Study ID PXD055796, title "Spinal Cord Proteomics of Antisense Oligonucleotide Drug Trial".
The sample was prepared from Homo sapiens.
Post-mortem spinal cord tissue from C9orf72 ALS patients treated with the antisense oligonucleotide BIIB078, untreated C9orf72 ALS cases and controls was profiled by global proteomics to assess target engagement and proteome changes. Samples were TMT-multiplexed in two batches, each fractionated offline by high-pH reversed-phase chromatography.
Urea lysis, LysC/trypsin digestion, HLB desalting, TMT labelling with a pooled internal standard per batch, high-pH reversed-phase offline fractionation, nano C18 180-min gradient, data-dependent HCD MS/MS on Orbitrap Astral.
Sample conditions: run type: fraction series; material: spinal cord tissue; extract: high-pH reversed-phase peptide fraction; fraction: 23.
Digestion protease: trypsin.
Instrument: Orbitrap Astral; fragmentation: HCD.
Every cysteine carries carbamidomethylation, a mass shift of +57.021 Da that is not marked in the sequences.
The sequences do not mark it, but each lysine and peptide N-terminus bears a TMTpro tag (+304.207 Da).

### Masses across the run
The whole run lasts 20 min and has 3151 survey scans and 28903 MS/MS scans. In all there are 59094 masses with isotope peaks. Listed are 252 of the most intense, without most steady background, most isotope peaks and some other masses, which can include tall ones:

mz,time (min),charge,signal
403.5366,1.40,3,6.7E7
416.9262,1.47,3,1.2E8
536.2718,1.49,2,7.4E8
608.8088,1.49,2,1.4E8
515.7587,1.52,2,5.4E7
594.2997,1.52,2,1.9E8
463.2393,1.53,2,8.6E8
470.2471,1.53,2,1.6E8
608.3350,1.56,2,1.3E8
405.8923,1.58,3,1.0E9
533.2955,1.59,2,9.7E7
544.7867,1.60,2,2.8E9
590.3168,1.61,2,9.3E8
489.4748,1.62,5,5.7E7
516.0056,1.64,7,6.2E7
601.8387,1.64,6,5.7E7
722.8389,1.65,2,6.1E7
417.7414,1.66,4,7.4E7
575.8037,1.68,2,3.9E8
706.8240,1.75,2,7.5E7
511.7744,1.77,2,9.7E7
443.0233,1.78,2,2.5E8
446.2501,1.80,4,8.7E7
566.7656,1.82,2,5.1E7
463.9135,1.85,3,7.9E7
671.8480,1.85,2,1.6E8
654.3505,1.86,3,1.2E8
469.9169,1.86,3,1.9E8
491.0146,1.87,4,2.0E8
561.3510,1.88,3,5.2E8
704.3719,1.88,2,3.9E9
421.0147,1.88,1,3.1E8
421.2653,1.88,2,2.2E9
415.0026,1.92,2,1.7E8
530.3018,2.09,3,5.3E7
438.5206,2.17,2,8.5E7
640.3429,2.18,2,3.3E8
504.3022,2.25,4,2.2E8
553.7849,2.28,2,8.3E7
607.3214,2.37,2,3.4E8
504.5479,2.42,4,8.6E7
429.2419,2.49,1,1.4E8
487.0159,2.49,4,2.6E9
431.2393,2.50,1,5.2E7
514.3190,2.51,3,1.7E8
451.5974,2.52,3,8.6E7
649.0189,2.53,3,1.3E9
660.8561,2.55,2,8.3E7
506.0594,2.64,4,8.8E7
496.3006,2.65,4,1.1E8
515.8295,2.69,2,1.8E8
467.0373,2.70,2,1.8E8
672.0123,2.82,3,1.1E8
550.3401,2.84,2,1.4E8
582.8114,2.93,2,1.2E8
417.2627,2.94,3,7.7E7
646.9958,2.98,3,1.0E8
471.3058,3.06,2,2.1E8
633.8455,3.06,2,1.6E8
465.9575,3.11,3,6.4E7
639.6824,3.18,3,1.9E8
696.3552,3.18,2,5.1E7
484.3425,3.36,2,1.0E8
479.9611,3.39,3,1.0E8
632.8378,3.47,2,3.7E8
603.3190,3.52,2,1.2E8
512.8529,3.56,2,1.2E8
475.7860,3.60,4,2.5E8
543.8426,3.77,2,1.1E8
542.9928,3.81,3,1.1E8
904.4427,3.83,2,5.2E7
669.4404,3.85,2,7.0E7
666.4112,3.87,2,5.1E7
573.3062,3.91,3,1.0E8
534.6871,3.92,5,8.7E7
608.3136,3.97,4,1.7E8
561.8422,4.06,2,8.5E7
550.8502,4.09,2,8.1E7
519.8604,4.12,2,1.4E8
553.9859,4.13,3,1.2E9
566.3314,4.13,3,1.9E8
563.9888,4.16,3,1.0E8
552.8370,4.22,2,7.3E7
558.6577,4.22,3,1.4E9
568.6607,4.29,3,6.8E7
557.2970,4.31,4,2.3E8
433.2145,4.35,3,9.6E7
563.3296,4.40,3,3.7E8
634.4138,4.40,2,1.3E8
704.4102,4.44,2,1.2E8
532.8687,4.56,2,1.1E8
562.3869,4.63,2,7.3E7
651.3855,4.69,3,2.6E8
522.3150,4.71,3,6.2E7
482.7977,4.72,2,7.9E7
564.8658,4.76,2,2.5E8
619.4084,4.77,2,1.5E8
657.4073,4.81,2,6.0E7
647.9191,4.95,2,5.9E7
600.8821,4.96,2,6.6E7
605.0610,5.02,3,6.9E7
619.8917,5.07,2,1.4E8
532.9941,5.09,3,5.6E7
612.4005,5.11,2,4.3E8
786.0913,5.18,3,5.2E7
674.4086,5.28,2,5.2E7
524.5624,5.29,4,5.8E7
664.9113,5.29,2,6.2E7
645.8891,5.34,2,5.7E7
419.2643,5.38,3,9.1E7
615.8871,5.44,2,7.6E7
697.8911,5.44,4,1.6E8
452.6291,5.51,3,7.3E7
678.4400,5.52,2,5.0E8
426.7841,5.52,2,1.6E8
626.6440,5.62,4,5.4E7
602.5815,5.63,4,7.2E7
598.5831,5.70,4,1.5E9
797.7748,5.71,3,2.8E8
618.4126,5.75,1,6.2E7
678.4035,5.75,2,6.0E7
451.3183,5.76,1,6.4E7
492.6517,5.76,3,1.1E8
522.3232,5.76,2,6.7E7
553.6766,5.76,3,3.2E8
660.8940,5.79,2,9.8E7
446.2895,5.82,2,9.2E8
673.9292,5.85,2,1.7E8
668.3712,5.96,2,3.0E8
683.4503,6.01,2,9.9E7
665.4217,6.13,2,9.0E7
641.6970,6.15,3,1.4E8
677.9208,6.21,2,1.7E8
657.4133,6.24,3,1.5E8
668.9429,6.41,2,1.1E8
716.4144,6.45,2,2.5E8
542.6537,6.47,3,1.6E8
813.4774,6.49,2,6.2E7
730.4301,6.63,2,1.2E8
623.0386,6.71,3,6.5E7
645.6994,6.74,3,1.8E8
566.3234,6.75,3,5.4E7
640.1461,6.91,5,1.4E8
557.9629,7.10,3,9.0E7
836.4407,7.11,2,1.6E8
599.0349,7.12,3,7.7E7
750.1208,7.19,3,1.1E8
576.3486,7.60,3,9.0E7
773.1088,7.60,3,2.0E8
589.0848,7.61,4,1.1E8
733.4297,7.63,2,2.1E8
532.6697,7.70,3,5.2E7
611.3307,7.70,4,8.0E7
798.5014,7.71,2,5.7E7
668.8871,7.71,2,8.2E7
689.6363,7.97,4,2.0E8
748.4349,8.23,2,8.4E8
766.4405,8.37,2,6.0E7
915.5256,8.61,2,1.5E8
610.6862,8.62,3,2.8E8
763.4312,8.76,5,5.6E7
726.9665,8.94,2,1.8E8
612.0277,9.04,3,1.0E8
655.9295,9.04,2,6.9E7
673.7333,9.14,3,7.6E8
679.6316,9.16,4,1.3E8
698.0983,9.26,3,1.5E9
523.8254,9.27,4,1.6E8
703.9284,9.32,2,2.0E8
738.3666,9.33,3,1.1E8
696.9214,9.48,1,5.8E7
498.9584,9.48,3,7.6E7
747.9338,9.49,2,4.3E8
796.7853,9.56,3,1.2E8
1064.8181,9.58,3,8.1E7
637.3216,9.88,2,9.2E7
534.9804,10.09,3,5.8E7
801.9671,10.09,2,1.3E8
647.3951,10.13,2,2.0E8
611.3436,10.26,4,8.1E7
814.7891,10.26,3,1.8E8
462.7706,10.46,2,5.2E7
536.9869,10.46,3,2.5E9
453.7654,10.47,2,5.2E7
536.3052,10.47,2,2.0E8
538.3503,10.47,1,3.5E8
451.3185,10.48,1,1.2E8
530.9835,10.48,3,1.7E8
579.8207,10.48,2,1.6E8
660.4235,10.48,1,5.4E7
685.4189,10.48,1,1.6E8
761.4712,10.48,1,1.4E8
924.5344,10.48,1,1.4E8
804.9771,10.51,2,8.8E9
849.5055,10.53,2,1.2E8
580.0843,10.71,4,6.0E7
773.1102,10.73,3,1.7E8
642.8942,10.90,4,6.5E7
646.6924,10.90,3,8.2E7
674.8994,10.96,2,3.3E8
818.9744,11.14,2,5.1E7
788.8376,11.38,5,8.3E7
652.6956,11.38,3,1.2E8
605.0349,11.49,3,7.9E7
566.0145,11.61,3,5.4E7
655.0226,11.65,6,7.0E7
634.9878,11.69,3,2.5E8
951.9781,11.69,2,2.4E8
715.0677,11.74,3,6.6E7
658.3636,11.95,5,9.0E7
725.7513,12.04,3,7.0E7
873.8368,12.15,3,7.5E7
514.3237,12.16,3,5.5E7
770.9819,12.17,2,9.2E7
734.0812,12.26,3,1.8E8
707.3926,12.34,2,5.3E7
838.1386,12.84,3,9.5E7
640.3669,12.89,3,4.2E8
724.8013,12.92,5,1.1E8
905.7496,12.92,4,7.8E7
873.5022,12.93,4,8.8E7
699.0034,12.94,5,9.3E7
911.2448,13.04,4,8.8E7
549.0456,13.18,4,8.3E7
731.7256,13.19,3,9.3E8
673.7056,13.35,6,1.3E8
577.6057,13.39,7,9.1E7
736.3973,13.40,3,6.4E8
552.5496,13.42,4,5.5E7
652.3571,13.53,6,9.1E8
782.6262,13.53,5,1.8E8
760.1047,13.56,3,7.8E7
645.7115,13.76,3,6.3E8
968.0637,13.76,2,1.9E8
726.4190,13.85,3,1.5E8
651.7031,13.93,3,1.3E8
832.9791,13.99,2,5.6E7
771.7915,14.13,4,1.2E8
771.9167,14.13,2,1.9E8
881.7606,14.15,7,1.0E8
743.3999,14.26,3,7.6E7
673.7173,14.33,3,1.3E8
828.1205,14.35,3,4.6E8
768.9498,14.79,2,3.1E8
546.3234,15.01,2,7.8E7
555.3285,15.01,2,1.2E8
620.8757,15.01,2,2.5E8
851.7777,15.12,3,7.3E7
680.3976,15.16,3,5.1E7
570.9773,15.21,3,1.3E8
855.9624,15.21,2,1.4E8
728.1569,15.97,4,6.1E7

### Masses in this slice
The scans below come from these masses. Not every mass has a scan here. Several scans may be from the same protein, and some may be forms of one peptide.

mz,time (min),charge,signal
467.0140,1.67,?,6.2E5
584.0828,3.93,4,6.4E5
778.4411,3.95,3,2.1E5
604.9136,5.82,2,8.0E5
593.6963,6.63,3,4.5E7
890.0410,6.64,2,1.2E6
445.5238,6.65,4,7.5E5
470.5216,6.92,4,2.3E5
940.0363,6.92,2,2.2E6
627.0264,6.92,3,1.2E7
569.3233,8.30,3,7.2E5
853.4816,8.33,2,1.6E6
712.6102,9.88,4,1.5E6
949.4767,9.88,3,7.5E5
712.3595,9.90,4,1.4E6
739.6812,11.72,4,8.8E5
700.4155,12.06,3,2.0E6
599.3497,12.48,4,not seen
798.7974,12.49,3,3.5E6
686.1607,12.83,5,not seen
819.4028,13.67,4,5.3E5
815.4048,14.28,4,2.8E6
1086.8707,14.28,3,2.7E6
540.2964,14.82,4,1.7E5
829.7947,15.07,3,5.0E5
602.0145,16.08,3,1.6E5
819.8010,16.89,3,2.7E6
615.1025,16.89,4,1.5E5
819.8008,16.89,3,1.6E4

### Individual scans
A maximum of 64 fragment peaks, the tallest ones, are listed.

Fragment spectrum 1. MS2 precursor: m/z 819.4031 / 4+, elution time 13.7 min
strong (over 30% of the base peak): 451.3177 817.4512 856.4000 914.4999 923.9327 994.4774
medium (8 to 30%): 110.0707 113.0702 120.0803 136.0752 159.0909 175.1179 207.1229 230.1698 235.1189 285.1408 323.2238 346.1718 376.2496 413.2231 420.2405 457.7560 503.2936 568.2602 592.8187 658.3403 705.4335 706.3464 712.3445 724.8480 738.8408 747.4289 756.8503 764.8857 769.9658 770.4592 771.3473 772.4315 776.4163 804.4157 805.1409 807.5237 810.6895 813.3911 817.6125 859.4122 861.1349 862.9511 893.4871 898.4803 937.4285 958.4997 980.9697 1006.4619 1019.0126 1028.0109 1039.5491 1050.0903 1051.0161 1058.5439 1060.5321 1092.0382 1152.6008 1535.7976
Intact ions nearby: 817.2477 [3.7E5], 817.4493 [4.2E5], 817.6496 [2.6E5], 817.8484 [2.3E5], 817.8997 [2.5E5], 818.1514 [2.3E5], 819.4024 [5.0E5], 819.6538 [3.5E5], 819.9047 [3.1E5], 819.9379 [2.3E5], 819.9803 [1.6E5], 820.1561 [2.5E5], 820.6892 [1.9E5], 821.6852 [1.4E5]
Proposed sequence: DYEFM(+15.99)WNPHLGYILTCPSNLGTGLR, good
Annotated peaks: [(110.07, "H immonium"), (120.08, "F immonium"), (136.08, "Y immonium"), (159.09, "W immonium"), (175.12, "y1"), (420.24, "b1"), (457.76, "y9(2+)"), (503.29, "y5"), (712.34, "b3"), (817.45, "y8"), (859.41, "b4"), (914.50, "y9"), (937.43, "b12(2+)"), (1006.46, "b5"), (1092.04, "b15-H2O(2+)")]

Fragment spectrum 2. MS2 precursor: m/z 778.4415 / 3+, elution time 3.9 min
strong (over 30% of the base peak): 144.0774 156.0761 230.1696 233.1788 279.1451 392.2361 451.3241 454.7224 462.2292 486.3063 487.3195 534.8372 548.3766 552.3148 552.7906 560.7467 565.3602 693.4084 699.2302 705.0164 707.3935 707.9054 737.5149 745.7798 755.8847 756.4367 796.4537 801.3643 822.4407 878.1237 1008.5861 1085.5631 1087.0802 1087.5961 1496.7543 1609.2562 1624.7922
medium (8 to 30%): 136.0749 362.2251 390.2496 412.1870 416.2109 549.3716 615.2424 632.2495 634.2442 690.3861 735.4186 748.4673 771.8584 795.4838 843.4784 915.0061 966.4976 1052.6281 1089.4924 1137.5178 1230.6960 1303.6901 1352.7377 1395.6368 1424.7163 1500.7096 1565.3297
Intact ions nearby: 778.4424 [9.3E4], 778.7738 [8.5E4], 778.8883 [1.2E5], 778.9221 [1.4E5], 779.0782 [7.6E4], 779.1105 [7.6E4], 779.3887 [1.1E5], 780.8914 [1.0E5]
Proposed sequence: KMTVTDQVNCPK, good
Annotated peaks: [(451.32, "y1"), (534.84, "b4(2+)"), (548.38, "y2"), (690.39, "y3-H2O"), (737.51, "b1"), (756.44, "b8(2+)"), (822.44, "y4")]

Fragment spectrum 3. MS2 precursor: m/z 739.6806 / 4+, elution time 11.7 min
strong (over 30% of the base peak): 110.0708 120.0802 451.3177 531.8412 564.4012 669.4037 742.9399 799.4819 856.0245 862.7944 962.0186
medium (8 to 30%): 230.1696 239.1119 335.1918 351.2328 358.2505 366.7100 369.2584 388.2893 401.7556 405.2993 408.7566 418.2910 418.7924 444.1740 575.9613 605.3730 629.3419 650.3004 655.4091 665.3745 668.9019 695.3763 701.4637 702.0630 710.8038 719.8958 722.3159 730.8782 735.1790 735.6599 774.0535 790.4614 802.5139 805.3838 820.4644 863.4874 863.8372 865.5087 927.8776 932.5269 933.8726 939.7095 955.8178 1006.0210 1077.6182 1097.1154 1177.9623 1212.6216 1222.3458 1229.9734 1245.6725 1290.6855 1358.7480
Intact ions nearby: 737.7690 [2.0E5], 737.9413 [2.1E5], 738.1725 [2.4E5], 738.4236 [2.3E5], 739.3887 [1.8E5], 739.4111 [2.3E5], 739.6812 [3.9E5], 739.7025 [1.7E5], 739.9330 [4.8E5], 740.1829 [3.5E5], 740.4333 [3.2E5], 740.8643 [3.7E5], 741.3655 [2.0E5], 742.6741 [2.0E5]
Proposed sequence: KVPEFQFLIGDEAATHLK, firm
Annotated peaks: [(110.07, "H immonium"), (120.08, "F immonium"), (239.11, "internal TH"), (351.23, "y3(2+)"), (369.26, "b1(2+)"), (401.76, "y4(2+)"), (418.79, "b2(2+)"), (451.32, "y1"), (531.84, "b4(2+)"), (564.40, "y2"), (605.37, "b5(2+)"), (669.40, "b6(2+)"), (701.46, "y3"), (735.18, "parent-H2O(4+)"), (742.94, "b7(2+)"), (790.46, "b8-H2O(2+)"), (799.48, "b8(2+)"), (802.51, "y4"), (856.02, "b9(2+)"), (1077.62, "b14(2+)"), (1245.67, "y9"), (1358.75, "y10")]

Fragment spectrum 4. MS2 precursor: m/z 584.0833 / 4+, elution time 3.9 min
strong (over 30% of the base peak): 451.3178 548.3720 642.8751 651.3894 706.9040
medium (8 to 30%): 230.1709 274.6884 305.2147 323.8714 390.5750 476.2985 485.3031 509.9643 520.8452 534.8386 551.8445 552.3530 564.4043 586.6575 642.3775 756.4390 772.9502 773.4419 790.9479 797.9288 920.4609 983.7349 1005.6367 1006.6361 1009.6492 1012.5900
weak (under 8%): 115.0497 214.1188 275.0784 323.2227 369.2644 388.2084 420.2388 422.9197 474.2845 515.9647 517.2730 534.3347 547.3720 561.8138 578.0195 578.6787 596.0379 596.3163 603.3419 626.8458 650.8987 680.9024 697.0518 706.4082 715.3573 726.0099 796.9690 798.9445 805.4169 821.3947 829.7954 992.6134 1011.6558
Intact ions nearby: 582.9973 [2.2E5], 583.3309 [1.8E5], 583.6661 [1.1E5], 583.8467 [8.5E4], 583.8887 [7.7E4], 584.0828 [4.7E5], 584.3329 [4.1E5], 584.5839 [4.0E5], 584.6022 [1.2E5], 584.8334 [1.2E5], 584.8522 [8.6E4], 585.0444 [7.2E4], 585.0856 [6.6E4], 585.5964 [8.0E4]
The same neutral mass as scan 2, in a different charge state and at about the same time. Recurring here: that scan's b4(2+), b8(2+), y1 and y2.
Proposed sequence: KMTVTDQVNCPK, firm
Annotated peaks: [(214.12, "internal VN"), (274.69, "y2(2+)"), (275.08, "internal NC"), (305.21, "tag ion"), (369.26, "b1(2+)"), (451.32, "y1"), (476.30, "b3-H2O(2+)"), (485.30, "b3(2+)"), (534.84, "b4(2+)"), (548.37, "y2"), (642.88, "b6(2+)"), (706.90, "b7(2+)"), (756.44, "b8(2+)"), (805.42, "y4-NH3")]

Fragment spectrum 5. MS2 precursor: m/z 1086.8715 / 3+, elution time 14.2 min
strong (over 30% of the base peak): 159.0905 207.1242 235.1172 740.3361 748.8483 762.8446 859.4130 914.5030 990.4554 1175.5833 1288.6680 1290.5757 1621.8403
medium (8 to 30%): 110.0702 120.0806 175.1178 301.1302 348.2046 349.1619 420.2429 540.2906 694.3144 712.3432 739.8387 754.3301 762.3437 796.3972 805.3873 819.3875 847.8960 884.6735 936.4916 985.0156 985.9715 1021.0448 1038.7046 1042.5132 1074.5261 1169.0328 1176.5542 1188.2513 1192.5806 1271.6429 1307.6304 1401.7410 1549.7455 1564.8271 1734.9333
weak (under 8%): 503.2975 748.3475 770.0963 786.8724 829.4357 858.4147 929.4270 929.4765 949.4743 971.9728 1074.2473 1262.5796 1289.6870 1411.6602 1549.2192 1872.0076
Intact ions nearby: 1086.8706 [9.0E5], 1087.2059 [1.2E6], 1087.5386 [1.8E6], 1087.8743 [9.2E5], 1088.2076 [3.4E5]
Compared with scan 1, the neutral mass is about 15.99 Da lighter. Shared peaks include scan 1's b1, b3, b4, y1, y5 and y9. Moved by the same mass, divided by the ion's charge: that scan's b5 to 990.46, b12(2+) to 929.43.
Proposed sequence: DYEFMWNPHLGYILTCPSNLGTGLR, firm
Annotated peaks: [(110.07, "H immonium"), (120.08, "F immonium"), (159.09, "W immonium"), (175.12, "y1"), (207.12, "internal PH-CO"), (235.12, "internal PH"), (301.13, "internal WN"), (348.20, "internal PHL"), (349.16, "internal NPH"), (420.24, "b1"), (503.30, "y5"), (712.34, "b3"), (754.33, "b9-NH3(2+)"), (762.84, "b9(2+)"), (819.39, "b10(2+)"), (847.90, "b11(2+)"), (859.41, "b4"), (914.50, "y9"), (929.43, "b12(2+)"), (936.49, "y17(2+)"), (985.02, "y18(2+)"), (985.97, "b13(2+)"), (990.46, "b5"), (1042.51, "b14(2+)"), (1074.53, "y10"), (1175.58, "y11"), (1176.55, "b6"), (1262.58, "a7"), (1271.64, "y12-NH3"), (1288.67, "y12"), (1290.58, "b7"), (1401.74, "y13"), (1411.66, "y24-NH3(2+)"), (1564.83, "y14"), (1621.84, "y15"), (1734.93, "y16"), (1872.01, "y17")]

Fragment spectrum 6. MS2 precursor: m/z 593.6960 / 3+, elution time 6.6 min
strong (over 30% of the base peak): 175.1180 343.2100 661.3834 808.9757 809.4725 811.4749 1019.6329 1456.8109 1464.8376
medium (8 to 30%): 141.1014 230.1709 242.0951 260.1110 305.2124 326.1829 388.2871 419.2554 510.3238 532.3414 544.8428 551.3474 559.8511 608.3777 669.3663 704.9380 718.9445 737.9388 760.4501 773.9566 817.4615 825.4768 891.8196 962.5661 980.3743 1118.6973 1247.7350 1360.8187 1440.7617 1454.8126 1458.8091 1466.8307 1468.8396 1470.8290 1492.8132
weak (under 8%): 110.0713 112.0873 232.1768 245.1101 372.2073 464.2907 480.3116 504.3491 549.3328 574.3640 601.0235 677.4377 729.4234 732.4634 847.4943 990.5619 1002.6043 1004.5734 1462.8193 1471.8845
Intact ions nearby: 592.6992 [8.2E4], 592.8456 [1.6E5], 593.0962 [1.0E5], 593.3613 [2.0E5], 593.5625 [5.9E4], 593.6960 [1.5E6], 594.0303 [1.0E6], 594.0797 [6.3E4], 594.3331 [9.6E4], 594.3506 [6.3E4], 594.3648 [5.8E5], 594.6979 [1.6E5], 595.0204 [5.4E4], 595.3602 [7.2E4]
Proposed sequence: NIEVPFKPAR, firm
Annotated peaks: [(112.09, "R-NH3 immonium"), (175.12, "y1"), (305.21, "tag ion"), (326.18, "y3-NH3"), (343.21, "y3"), (419.26, "b1"), (504.35, "a2"), (510.32, "y6(2+)"), (532.34, "b2"), (551.35, "y7-NH3(2+)"), (559.85, "y7(2+)"), (661.38, "b3"), (718.94, "b7(2+)"), (760.45, "b4"), (1002.60, "y6-NH3"), (1004.57, "b6"), (1019.63, "y6"), (1118.70, "y7"), (1247.74, "y8"), (1360.82, "y9")]

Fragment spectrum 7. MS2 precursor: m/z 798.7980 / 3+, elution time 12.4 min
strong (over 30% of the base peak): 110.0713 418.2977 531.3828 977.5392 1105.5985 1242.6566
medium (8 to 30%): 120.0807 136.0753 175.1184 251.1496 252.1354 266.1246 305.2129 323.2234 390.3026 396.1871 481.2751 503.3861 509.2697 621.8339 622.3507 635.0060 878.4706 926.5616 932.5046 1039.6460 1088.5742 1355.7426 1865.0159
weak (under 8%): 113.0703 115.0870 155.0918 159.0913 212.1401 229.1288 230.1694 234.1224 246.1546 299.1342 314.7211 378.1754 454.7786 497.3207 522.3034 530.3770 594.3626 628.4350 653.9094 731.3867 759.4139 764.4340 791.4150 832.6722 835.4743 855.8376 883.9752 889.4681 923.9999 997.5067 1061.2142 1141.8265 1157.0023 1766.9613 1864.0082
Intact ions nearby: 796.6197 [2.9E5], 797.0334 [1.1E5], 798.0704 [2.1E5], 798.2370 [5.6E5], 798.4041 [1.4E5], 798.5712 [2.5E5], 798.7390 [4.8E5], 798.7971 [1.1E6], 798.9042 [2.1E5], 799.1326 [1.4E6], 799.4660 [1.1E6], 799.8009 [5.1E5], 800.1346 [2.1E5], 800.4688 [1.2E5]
Proposed sequence: IIPPGSGIIHQVNLEYLAR, firm
Annotated peaks: [(110.07, "H immonium"), (136.08, "Y immonium"), (175.12, "y1"), (229.13, "y2-NH3"), (246.15, "y2"), (251.15, "internal IH"), (252.14, "internal PPG"), (266.12, "internal HQ"), (299.13, "internal PGSG"), (305.21, "tag ion"), (390.30, "a1"), (396.19, "internal PPGSG"), (418.30, "b1"), (503.39, "a2"), (509.27, "internal PPGSGI"), (522.30, "y4"), (531.38, "b2"), (621.83, "y10(2+)"), (628.44, "b3"), (764.43, "y6"), (878.47, "y7"), (883.98, "y16(2+)"), (924.00, "y17-NH3(2+)"), (926.56, "b7"), (932.50, "y17(2+)"), (977.54, "y8"), (1039.65, "b8"), (1088.57, "y9-NH3"), (1105.60, "y9"), (1242.66, "y10"), (1355.74, "y11"), (1766.96, "y16"), (1864.01, "y17"), (1865.02, "y17 M+1")]

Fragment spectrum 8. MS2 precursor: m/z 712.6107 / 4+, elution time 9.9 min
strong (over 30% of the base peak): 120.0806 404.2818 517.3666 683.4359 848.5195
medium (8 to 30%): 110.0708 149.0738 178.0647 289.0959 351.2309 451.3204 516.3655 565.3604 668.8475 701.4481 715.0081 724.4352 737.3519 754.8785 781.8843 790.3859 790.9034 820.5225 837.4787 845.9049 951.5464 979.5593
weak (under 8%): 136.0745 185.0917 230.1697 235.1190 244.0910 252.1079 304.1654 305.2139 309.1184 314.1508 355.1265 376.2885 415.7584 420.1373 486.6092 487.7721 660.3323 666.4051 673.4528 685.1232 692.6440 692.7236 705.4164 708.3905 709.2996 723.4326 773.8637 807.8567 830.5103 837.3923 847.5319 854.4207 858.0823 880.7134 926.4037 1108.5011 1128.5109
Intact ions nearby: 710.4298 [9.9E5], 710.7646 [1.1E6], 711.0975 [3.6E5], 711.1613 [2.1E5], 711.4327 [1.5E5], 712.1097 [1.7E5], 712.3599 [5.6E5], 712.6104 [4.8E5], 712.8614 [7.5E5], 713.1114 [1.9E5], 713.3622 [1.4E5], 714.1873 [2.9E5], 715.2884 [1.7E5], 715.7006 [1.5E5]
Proposed sequence: VIPSFMCQAGDFTNHNGTGGK as its M+1 isotope, firm
Annotated peaks: [(110.07, "H immonium"), (120.08, "F immonium"), (185.09, "internal PS"), (244.09, "internal AGD"), (252.11, "internal NH"), (289.10, "internal CQ"), (305.21, "tag ion"), (376.29, "a1"), (404.28, "b1"), (420.14, "internal MCQ"), (451.32, "y1"), (487.77, "y7(2+)"), (517.37, "b2"), (565.36, "y3"), (660.33, "y10-NH3(2+)"), (666.41, "y4"), (668.85, "y10(2+)"), (673.45, "a4"), (683.44, "b4-H2O"), (701.45, "b4"), (705.42, "y5-H2O"), (723.43, "y5"), (724.44, "y5 M+1"), (754.88, "y12(2+)"), (781.88, "y13-NH3(2+)"), (790.39, "y13(2+)"), (820.52, "a5"), (830.51, "b5-H2O"), (837.48, "y6"), (845.90, "y14-NH3(2+)"), (848.52, "b5"), (854.42, "y14(2+)"), (979.56, "b6"), (1108.50, "y18-NH3(2+)")]

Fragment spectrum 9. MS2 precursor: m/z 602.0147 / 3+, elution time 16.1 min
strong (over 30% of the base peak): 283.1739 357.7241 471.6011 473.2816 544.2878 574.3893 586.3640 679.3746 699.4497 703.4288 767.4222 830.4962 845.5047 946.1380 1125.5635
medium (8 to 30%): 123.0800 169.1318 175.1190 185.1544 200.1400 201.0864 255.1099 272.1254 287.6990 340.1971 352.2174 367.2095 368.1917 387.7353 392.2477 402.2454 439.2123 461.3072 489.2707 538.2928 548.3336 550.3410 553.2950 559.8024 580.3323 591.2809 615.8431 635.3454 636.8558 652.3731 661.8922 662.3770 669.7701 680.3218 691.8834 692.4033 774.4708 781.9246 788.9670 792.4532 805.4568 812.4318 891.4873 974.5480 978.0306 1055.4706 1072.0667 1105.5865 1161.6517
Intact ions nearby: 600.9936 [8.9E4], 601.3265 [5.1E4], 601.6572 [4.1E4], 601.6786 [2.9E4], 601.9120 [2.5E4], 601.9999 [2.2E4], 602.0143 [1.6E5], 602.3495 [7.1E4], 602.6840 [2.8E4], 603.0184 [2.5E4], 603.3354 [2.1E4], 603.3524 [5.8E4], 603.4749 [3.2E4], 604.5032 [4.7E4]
Proposed sequence: VGIEAAEMLLANLR, firm
Annotated peaks: [(175.12, "y1"), (272.13, "internal EAA"), (402.25, "y3"), (461.31, "b2"), (473.28, "y4"), (574.39, "b3"), (586.36, "y5"), (691.88, "y13-H2O(2+)"), (699.45, "y6"), (703.43, "b4"), (774.47, "b5"), (830.50, "y7"), (845.50, "b6"), (974.55, "b7"), (1105.59, "b8")]

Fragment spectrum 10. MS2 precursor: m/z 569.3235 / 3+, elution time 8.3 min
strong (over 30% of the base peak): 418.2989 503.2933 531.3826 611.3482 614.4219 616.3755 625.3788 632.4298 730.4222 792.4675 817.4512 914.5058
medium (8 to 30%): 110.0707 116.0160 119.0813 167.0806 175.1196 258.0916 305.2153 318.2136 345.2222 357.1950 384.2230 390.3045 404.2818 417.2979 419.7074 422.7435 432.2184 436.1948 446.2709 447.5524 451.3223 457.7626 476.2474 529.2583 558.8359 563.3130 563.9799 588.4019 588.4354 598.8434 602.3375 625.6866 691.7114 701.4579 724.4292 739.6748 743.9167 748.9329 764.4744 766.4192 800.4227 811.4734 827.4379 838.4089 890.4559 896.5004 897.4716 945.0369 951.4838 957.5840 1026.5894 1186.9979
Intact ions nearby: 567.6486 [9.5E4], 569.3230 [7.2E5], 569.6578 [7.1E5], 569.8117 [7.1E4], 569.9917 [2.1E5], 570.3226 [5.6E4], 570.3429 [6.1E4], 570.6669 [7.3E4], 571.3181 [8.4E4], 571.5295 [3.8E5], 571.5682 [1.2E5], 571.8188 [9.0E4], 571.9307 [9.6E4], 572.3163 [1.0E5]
Relative to scan 5, this peptide measures about 1552.64 Da lighter. Recurring here: that scan's y1, y5 and y9.
Proposed sequence: ILTCPSNLGTGLR, firm
Annotated peaks: [(175.12, "y1"), (258.09, "internal CP"), (305.22, "tag ion"), (345.22, "y3"), (357.20, "y7-NH3(2+)"), (390.30, "a1"), (418.30, "b1"), (446.27, "y4"), (457.76, "y9(2+)"), (503.29, "y5"), (529.26, "y10-NH3(2+)"), (531.38, "b2"), (563.31, "parent-H2O(3+)"), (614.42, "b3-H2O"), (616.38, "y6"), (632.43, "b3"), (730.42, "y7"), (792.47, "b4"), (800.42, "y8-NH3"), (817.45, "y8"), (896.50, "y9-H2O"), (897.47, "y9-NH3"), (914.51, "y9")]

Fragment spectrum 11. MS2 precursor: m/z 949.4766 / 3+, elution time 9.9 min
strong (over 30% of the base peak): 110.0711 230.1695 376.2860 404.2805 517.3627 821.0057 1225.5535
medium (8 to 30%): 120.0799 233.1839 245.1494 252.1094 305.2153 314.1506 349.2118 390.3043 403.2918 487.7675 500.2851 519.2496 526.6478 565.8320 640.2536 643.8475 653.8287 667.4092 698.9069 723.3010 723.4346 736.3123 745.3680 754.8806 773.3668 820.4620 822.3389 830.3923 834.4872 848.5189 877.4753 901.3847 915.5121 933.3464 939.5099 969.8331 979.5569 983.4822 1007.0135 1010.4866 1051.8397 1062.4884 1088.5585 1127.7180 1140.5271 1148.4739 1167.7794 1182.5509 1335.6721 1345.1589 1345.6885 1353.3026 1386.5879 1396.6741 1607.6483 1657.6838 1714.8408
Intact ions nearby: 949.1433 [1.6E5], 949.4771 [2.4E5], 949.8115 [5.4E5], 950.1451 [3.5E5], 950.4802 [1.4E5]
Proposed sequence: VIPSFMCQAGDFTNHNGTGGK, good
Annotated peaks: [(110.07, "H immonium"), (120.08, "F immonium"), (305.22, "tag ion"), (376.29, "a1"), (404.28, "b1"), (487.77, "y7(2+)"), (517.36, "b2"), (723.43, "y5"), (754.88, "y12(2+)"), (820.46, "y6-NH3"), (848.52, "b5"), (979.56, "b6"), (1062.49, "b16(2+)"), (1088.56, "y8")]

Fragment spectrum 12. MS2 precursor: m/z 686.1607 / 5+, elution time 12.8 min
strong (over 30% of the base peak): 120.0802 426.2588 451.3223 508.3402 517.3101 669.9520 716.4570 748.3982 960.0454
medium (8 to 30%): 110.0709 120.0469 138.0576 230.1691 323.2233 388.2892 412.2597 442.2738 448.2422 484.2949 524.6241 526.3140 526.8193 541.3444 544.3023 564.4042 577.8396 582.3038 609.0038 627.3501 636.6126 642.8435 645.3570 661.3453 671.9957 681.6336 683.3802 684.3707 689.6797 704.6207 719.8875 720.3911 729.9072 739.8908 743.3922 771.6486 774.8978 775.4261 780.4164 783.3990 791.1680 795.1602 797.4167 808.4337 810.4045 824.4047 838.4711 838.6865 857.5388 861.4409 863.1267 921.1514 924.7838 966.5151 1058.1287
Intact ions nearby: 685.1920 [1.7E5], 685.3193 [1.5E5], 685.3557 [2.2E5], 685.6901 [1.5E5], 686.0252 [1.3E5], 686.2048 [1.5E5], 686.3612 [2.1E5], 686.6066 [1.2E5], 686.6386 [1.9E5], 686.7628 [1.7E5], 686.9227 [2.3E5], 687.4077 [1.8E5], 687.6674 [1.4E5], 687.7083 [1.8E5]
Proposed sequence: HVGPGVLSMANAGPNTN(+0.98)GSQFFICTIK, fair; or HVGPGVLSMANAGPN(+0.98)TNGSQFFICTIK, speculative
Annotated peaks for the leading candidate: [(110.07, "H immonium"), (120.08, "F immonium"), (426.26, "b6(2+)"), (442.27, "b1"), (451.32, "y1"), (517.31, "b8-H2O(2+)"), (526.31, "b8(2+)"), (526.82, "b8(2+) M+1"), (541.34, "b2"), (564.40, "y2"), (627.35, "b10(2+)"), (684.37, "b11(2+)"), (719.89, "b12(2+)"), (720.39, "b12(2+) M+1"), (739.89, "b13-NH3(2+)"), (748.40, "b13(2+)"), (966.52, "y14(2+)")]

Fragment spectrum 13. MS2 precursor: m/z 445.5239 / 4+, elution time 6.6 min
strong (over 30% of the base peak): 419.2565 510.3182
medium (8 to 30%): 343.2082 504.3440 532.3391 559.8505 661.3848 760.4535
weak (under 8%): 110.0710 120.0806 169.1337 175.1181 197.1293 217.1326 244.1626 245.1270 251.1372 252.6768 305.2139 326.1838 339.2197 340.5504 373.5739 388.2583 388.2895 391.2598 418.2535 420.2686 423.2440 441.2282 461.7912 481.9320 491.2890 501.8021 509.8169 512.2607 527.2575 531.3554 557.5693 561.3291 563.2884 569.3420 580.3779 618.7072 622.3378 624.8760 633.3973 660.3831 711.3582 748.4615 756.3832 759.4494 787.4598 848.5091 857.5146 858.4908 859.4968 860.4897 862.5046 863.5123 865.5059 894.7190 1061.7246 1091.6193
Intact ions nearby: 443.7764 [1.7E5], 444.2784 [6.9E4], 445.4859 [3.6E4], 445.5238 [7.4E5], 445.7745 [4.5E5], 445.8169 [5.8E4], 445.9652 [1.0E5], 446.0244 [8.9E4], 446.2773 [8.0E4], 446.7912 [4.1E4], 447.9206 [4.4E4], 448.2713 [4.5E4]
Same neutral mass as scan 6, at another charge and at about the same time. Recurring here: that scan's b1, b2, b3, b4, y1, y3, y6(2+) and y7(2+).
Proposed sequence: NIEVPFKPAR, firm
Annotated peaks: [(120.08, "F immonium"), (169.13, "internal VP-CO"), (175.12, "y1"), (197.13, "internal VP"), (217.13, "internal PF-CO"), (245.13, "internal PF"), (305.21, "tag ion"), (326.18, "y3-NH3"), (340.55, "y6(3+)"), (343.21, "y3"), (373.57, "y7(3+)"), (388.26, "y4(2+)"), (391.26, "a1"), (419.26, "b1"), (461.79, "y5(2+)"), (501.80, "y6-NH3(2+)"), (504.34, "a2"), (510.32, "y6(2+)"), (532.34, "b2"), (559.85, "y7(2+)"), (580.38, "internal FK"), (633.40, "a3"), (661.38, "b3"), (748.46, "internal FKPA"), (760.45, "b4"), (857.51, "b5")]

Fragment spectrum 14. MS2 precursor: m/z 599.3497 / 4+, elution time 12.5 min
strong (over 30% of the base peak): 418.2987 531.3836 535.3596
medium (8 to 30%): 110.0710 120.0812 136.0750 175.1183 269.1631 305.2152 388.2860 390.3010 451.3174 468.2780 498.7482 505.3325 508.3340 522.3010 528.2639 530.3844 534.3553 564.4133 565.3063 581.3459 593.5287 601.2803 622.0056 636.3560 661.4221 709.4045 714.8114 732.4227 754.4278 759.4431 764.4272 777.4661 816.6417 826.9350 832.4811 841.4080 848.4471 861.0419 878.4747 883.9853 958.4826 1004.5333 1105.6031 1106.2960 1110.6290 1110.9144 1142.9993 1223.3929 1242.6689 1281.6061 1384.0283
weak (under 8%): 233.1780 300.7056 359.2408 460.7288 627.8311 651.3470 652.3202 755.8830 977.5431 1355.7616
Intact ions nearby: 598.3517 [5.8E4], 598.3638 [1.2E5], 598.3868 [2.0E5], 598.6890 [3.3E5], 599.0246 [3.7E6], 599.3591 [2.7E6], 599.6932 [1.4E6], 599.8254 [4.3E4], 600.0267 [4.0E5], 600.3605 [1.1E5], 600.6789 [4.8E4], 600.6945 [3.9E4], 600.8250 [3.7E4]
The same neutral mass as scan 7, at another charge and at about the same time. Recurring here: that scan's y4, y6, y7, y8, y9, y10, y11 and y16(2+).
Proposed sequence: IIPPGSGIIHQVNLEYLAR, firm
Annotated peaks: [(110.07, "H immonium"), (136.08, "Y immonium"), (175.12, "y1"), (305.22, "tag ion"), (359.24, "y3"), (390.30, "a1"), (418.30, "b1"), (522.30, "y4"), (531.38, "b2"), (622.01, "y17(3+)"), (651.35, "y5"), (754.43, "y13-H2O(2+)"), (764.43, "y6"), (826.94, "y15-NH3(2+)"), (878.47, "y7"), (883.99, "y16(2+)"), (977.54, "y8"), (1105.60, "y9"), (1110.63, "b18(2+)"), (1242.67, "y10"), (1355.76, "y11")]

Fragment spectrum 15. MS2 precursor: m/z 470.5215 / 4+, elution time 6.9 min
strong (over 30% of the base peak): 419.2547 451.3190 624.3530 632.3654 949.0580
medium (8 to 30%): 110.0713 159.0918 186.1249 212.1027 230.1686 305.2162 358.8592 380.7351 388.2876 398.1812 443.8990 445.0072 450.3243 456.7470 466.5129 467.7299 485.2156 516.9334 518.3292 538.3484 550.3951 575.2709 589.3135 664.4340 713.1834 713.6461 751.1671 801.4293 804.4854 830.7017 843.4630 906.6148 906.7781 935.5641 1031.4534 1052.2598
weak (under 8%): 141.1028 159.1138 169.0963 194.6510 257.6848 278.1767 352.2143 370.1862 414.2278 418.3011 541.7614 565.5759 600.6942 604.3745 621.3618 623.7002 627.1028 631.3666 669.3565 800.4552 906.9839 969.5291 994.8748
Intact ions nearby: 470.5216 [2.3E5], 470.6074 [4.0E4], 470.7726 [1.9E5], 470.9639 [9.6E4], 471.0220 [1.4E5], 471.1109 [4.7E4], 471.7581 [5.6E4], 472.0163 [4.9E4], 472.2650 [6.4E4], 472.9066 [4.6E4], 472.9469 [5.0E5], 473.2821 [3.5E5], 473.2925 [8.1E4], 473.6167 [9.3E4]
Proposed sequence: NVNPNWSVNVK, firm
Annotated peaks: [(159.09, "W immonium"), (305.22, "tag ion"), (398.18, "internal PNW"), (419.25, "b1"), (451.32, "y1"), (485.22, "internal PNWS"), (518.33, "b2"), (550.40, "y2"), (604.37, "a3"), (624.35, "y8(2+)"), (632.37, "b3"), (664.43, "y3"), (843.46, "b5")]

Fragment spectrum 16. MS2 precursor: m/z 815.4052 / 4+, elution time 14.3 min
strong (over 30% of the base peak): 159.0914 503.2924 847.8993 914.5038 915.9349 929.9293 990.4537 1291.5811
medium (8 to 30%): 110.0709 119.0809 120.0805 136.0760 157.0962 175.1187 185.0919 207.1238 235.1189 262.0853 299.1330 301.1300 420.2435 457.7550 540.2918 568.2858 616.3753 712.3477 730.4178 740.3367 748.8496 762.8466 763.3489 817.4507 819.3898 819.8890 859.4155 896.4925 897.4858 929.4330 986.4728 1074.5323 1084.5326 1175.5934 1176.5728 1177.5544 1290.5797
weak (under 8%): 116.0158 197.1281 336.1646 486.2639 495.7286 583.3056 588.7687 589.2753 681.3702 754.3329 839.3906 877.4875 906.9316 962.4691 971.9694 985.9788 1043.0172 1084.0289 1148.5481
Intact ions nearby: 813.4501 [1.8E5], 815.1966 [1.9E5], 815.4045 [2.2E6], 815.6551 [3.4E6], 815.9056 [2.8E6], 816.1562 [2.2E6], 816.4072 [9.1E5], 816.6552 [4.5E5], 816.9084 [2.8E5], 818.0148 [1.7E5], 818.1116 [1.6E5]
The same neutral mass as scan 5, at another charge and at about the same time. Shared peaks include that scan's b11(2+), b12(2+), b13(2+), y1, y5, y9, y10 and y11.
Proposed sequence: DYEFMWNPHLGYILTCPSNLGTGLR, firm
Annotated peaks: [(110.07, "H immonium"), (120.08, "F immonium"), (136.08, "Y immonium"), (157.10, "internal PS-CO"), (159.09, "W immonium"), (175.12, "y1"), (185.09, "internal PS"), (207.12, "internal PH-CO"), (235.12, "internal PH"), (262.09, "internal TC"), (299.13, "internal PSN"), (301.13, "internal WN"), (420.24, "b1"), (457.76, "y9(2+)"), (486.26, "y5-NH3"), (503.29, "y5"), (568.29, "internal PHLGY"), (583.31, "b2"), (616.38, "y6"), (681.37, "internal PHLGYI"), (712.35, "b3"), (730.42, "y7"), (754.33, "b9-NH3(2+)"), (762.85, "b9(2+)"), (763.35, "b9(2+) M+1"), (817.45, "y8"), (819.39, "b10(2+)"), (819.89, "b10(2+) M+1"), (839.39, "b11-NH3(2+)"), (847.90, "b11(2+)"), (859.42, "b4"), (896.49, "y9-H2O"), (897.49, "y9-NH3"), (914.50, "y9"), (929.43, "b12(2+)"), (929.93, "b12(2+) M+1"), (985.98, "b13(2+)"), (990.45, "b5"), (1074.53, "y10"), (1084.03, "b15-H2O(2+)"), (1084.53, "b15-NH3(2+)"), (1175.59, "y11"), (1290.58, "b7"), (1291.58, "b7 M+1")]

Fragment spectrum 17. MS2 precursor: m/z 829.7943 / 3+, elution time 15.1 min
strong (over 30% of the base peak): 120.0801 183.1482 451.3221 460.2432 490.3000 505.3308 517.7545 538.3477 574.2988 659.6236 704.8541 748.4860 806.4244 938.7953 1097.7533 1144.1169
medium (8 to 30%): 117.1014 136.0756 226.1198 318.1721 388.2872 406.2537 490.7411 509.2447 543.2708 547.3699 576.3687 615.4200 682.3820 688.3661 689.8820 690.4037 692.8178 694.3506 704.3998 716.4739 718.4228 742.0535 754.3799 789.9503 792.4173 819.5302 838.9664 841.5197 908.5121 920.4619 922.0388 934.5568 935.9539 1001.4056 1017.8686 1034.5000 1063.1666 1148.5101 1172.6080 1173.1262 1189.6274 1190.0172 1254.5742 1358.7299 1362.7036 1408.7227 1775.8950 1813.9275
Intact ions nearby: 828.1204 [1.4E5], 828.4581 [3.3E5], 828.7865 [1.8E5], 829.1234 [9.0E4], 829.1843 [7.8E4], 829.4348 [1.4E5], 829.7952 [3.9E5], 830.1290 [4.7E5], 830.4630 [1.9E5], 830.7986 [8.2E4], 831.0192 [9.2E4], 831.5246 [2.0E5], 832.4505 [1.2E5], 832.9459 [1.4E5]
Proposed sequence: SLADDNNLNFLFAPLSK, firm
Annotated peaks: [(120.08, "F immonium"), (451.32, "y1"), (505.33, "b2"), (538.35, "y2"), (576.37, "b3"), (718.42, "y10-H2O(2+)"), (748.49, "y4"), (806.42, "b5"), (819.53, "y5"), (920.46, "b6"), (1034.50, "b7"), (1408.72, "b10")]

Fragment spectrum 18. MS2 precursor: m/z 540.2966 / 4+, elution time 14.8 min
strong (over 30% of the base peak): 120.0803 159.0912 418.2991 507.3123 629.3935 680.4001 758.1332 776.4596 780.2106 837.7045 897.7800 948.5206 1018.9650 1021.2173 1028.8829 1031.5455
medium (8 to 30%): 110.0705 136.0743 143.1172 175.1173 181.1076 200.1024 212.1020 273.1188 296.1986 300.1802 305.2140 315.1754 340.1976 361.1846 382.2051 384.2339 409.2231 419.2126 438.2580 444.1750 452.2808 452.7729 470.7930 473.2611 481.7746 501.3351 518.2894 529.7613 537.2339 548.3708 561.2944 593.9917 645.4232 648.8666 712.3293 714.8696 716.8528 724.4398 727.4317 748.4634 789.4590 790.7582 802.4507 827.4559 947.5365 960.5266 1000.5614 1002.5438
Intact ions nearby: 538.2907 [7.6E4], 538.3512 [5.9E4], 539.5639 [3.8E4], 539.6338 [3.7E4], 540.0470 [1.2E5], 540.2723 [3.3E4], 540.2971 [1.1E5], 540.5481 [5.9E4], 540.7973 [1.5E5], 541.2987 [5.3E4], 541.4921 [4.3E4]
Proposed sequence: FVEFFGPGVAQLSIADR as its M+1 isotope, firm
Annotated peaks: [(120.08, "F immonium"), (175.12, "y1"), (273.12, "y2-NH3"), (305.21, "tag ion"), (361.18, "y3"), (452.28, "b1"), (561.29, "y5"), (680.40, "b3"), (802.45, "y7"), (827.46, "b4"), (1031.55, "b6")]

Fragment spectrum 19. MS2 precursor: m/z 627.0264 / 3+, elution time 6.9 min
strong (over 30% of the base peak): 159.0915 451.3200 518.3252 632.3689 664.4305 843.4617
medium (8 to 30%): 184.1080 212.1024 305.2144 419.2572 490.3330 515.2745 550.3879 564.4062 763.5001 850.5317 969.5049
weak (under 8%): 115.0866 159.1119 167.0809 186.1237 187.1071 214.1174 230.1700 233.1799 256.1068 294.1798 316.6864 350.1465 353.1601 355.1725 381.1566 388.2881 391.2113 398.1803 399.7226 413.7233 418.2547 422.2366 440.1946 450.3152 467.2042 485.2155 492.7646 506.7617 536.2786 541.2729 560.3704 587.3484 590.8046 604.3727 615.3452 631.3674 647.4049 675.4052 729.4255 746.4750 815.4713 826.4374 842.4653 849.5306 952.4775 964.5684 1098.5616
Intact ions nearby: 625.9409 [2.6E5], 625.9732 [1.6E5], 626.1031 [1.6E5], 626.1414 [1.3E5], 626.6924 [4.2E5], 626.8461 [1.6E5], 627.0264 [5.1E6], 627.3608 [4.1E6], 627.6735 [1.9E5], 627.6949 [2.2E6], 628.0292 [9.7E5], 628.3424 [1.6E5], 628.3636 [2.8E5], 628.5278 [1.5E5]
Same neutral mass as scan 15, in a different charge state and at about the same time. Shared peaks include that scan's b1, b2, b3, b5, y1, y2 and y3.
Proposed sequence: NVNPNWSVNVK, firm
Annotated peaks: [(159.09, "W immonium"), (159.11, "internal SV-CO"), (184.11, "internal NP-CO"), (186.12, "internal VN-CO"), (187.11, "internal SV"), (212.10, "internal NP"), (214.12, "internal VN"), (305.21, "tag ion"), (398.18, "internal PNW"), (419.26, "b1"), (451.32, "y1"), (485.22, "internal PNWS"), (490.33, "a2"), (518.33, "b2"), (550.39, "y2"), (604.37, "a3"), (615.35, "b3-NH3"), (632.37, "b3"), (647.40, "y3-NH3"), (664.43, "y3"), (729.43, "b4"), (746.48, "y4-NH3"), (763.50, "y4"), (815.47, "a5"), (826.44, "b5-NH3"), (843.46, "b5"), (850.53, "y5"), (1098.56, "b7-H2O")]

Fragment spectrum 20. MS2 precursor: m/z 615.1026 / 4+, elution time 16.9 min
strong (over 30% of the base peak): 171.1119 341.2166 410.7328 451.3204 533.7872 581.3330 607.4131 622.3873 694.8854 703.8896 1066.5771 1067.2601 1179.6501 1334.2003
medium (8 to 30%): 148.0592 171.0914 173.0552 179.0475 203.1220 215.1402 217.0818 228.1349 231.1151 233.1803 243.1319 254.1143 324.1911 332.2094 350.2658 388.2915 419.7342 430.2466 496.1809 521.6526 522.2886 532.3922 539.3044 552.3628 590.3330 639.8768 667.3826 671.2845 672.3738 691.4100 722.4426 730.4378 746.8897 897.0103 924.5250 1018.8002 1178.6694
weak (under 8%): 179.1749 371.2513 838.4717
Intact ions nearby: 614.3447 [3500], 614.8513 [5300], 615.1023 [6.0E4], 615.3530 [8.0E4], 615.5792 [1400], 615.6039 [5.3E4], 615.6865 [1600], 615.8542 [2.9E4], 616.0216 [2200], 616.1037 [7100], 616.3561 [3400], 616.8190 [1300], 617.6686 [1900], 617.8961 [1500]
Proposed sequence: LGFSEVELVQMVVDGVK, firm
Annotated peaks: [(341.22, "internal LVQ"), (451.32, "y1"), (581.33, "y8-H2O(2+)"), (590.33, "y8(2+)"), (607.41, "y3"), (622.39, "b3"), (639.88, "y9(2+)"), (691.41, "b4-H2O"), (722.44, "y4"), (838.47, "b5"), (1066.58, "b7"), (1179.65, "b8")]

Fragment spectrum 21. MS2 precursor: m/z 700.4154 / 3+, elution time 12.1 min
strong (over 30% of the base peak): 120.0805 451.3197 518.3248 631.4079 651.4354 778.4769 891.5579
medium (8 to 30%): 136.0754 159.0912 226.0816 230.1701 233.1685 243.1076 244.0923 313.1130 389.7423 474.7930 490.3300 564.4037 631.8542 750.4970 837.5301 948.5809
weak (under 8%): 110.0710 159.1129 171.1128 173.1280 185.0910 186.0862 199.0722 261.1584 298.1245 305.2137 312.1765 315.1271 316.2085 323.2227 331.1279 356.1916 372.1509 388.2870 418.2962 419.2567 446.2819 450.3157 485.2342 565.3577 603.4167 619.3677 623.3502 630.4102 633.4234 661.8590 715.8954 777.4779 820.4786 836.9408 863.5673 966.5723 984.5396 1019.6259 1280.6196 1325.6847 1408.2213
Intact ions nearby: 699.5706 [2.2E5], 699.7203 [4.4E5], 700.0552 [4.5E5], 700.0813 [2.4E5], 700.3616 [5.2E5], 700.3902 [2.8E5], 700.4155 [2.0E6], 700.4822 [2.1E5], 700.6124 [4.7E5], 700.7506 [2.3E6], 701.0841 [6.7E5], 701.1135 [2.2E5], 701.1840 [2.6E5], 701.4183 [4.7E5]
Proposed sequence: GGVLFIGANESVSLK, firm
Annotated peaks: [(120.08, "F immonium"), (171.11, "internal IG"), (186.09, "internal AN"), (226.08, "internal NE-H2O"), (243.11, "internal GAN"), (244.09, "internal NE"), (261.16, "internal LF"), (305.21, "tag ion"), (315.13, "internal ANE"), (356.19, "internal IGAN"), (372.15, "internal GANE"), (419.26, "b2"), (451.32, "y1"), (490.33, "a3"), (518.32, "b3"), (564.40, "y2"), (603.42, "a4"), (631.41, "b4"), (633.42, "y3-H2O"), (651.44, "y3"), (750.50, "y4"), (778.48, "b5"), (837.53, "y5"), (863.57, "a6"), (891.56, "b6"), (948.58, "b7"), (966.57, "y6"), (1019.63, "b8")]

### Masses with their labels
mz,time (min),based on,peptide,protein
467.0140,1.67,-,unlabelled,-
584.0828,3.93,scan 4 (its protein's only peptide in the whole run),KMTVTDQVNCPK,APOD (rests on one peptide)
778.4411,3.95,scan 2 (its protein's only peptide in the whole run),KMTVTDQVNCPK,APOD (rests on one peptide)
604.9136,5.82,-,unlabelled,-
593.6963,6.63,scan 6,NIEVPFKPAR,ACO1
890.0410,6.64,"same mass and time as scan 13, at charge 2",NIEVPFKPAR,ACO1
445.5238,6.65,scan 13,NIEVPFKPAR,ACO1
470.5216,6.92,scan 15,NVNPNWSVNVK,DCLK1 (or a close relative)
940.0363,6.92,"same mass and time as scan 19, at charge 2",NVNPNWSVNVK,DCLK1 (or a close relative)
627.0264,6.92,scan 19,NVNPNWSVNVK,DCLK1 (or a close relative)
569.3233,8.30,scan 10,ILTCPSNLGTGLR,CKB (or a close relative)
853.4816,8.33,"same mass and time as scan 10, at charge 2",ILTCPSNLGTGLR,CKB (or a close relative)
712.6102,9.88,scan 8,VIPSFMCQAGDFTNHNGTGGK as its M+1 isotope,PPIF
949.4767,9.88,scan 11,VIPSFMCQAGDFTNHNGTGGK,PPIF
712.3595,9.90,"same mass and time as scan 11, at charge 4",VIPSFMCQAGDFTNHNGTGGK,PPIF
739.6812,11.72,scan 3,KVPEFQFLIGDEAATHLK,MPI
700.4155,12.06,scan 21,GGVLFIGANESVSLK,MPI
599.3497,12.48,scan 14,IIPPGSGIIHQVNLEYLAR,ACO1
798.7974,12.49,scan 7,IIPPGSGIIHQVNLEYLAR,ACO1
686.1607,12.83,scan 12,HVGPGVLSMANAGPNTN(+0.98)GSQFFICTIK (uncertain),"PPIF, if the peptide is right"
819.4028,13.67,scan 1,DYEFM(+15.99)WNPHLGYILTCPSNLGTGLR,CKB
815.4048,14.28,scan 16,DYEFMWNPHLGYILTCPSNLGTGLR,CKB
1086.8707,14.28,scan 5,DYEFMWNPHLGYILTCPSNLGTGLR,CKB
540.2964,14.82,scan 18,FVEFFGPGVAQLSIADR as its M+1 isotope,ACO1
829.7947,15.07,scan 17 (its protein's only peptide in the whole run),SLADDNNLNFLFAPLSK,CCNYL1 (rests on one peptide)
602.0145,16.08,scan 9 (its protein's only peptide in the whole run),VGIEAAEMLLANLR,RTCA (rests on one peptide)
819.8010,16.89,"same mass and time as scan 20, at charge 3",LGFSEVELVQMVVDGVK,CKB
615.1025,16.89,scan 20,LGFSEVELVQMVVDGVK,CKB
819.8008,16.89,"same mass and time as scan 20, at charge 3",LGFSEVELVQMVVDGVK,CKB

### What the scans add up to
- Scans 1, 5, 10, 16 and 20: 3 peptides of Creatine kinase B-type (CKB, P12277). These scans cover residues 268-292 and 342-358 of its 381 residues. 1 of the peptides could also come from a close relative.
- Scans 3 and 21: 2 peptides of Mannose-6-phosphate isomerase (MPI, P34949). These scans cover residues 163-180 and 393-407 of its 423 residues.
- Scans 6, 7, 13, 14 and 18: 3 peptides of Cytoplasmic aconitate hydratase (ACO1, P21399). These scans cover residues 73-82, 169-187 and 277-293 of its 889 residues.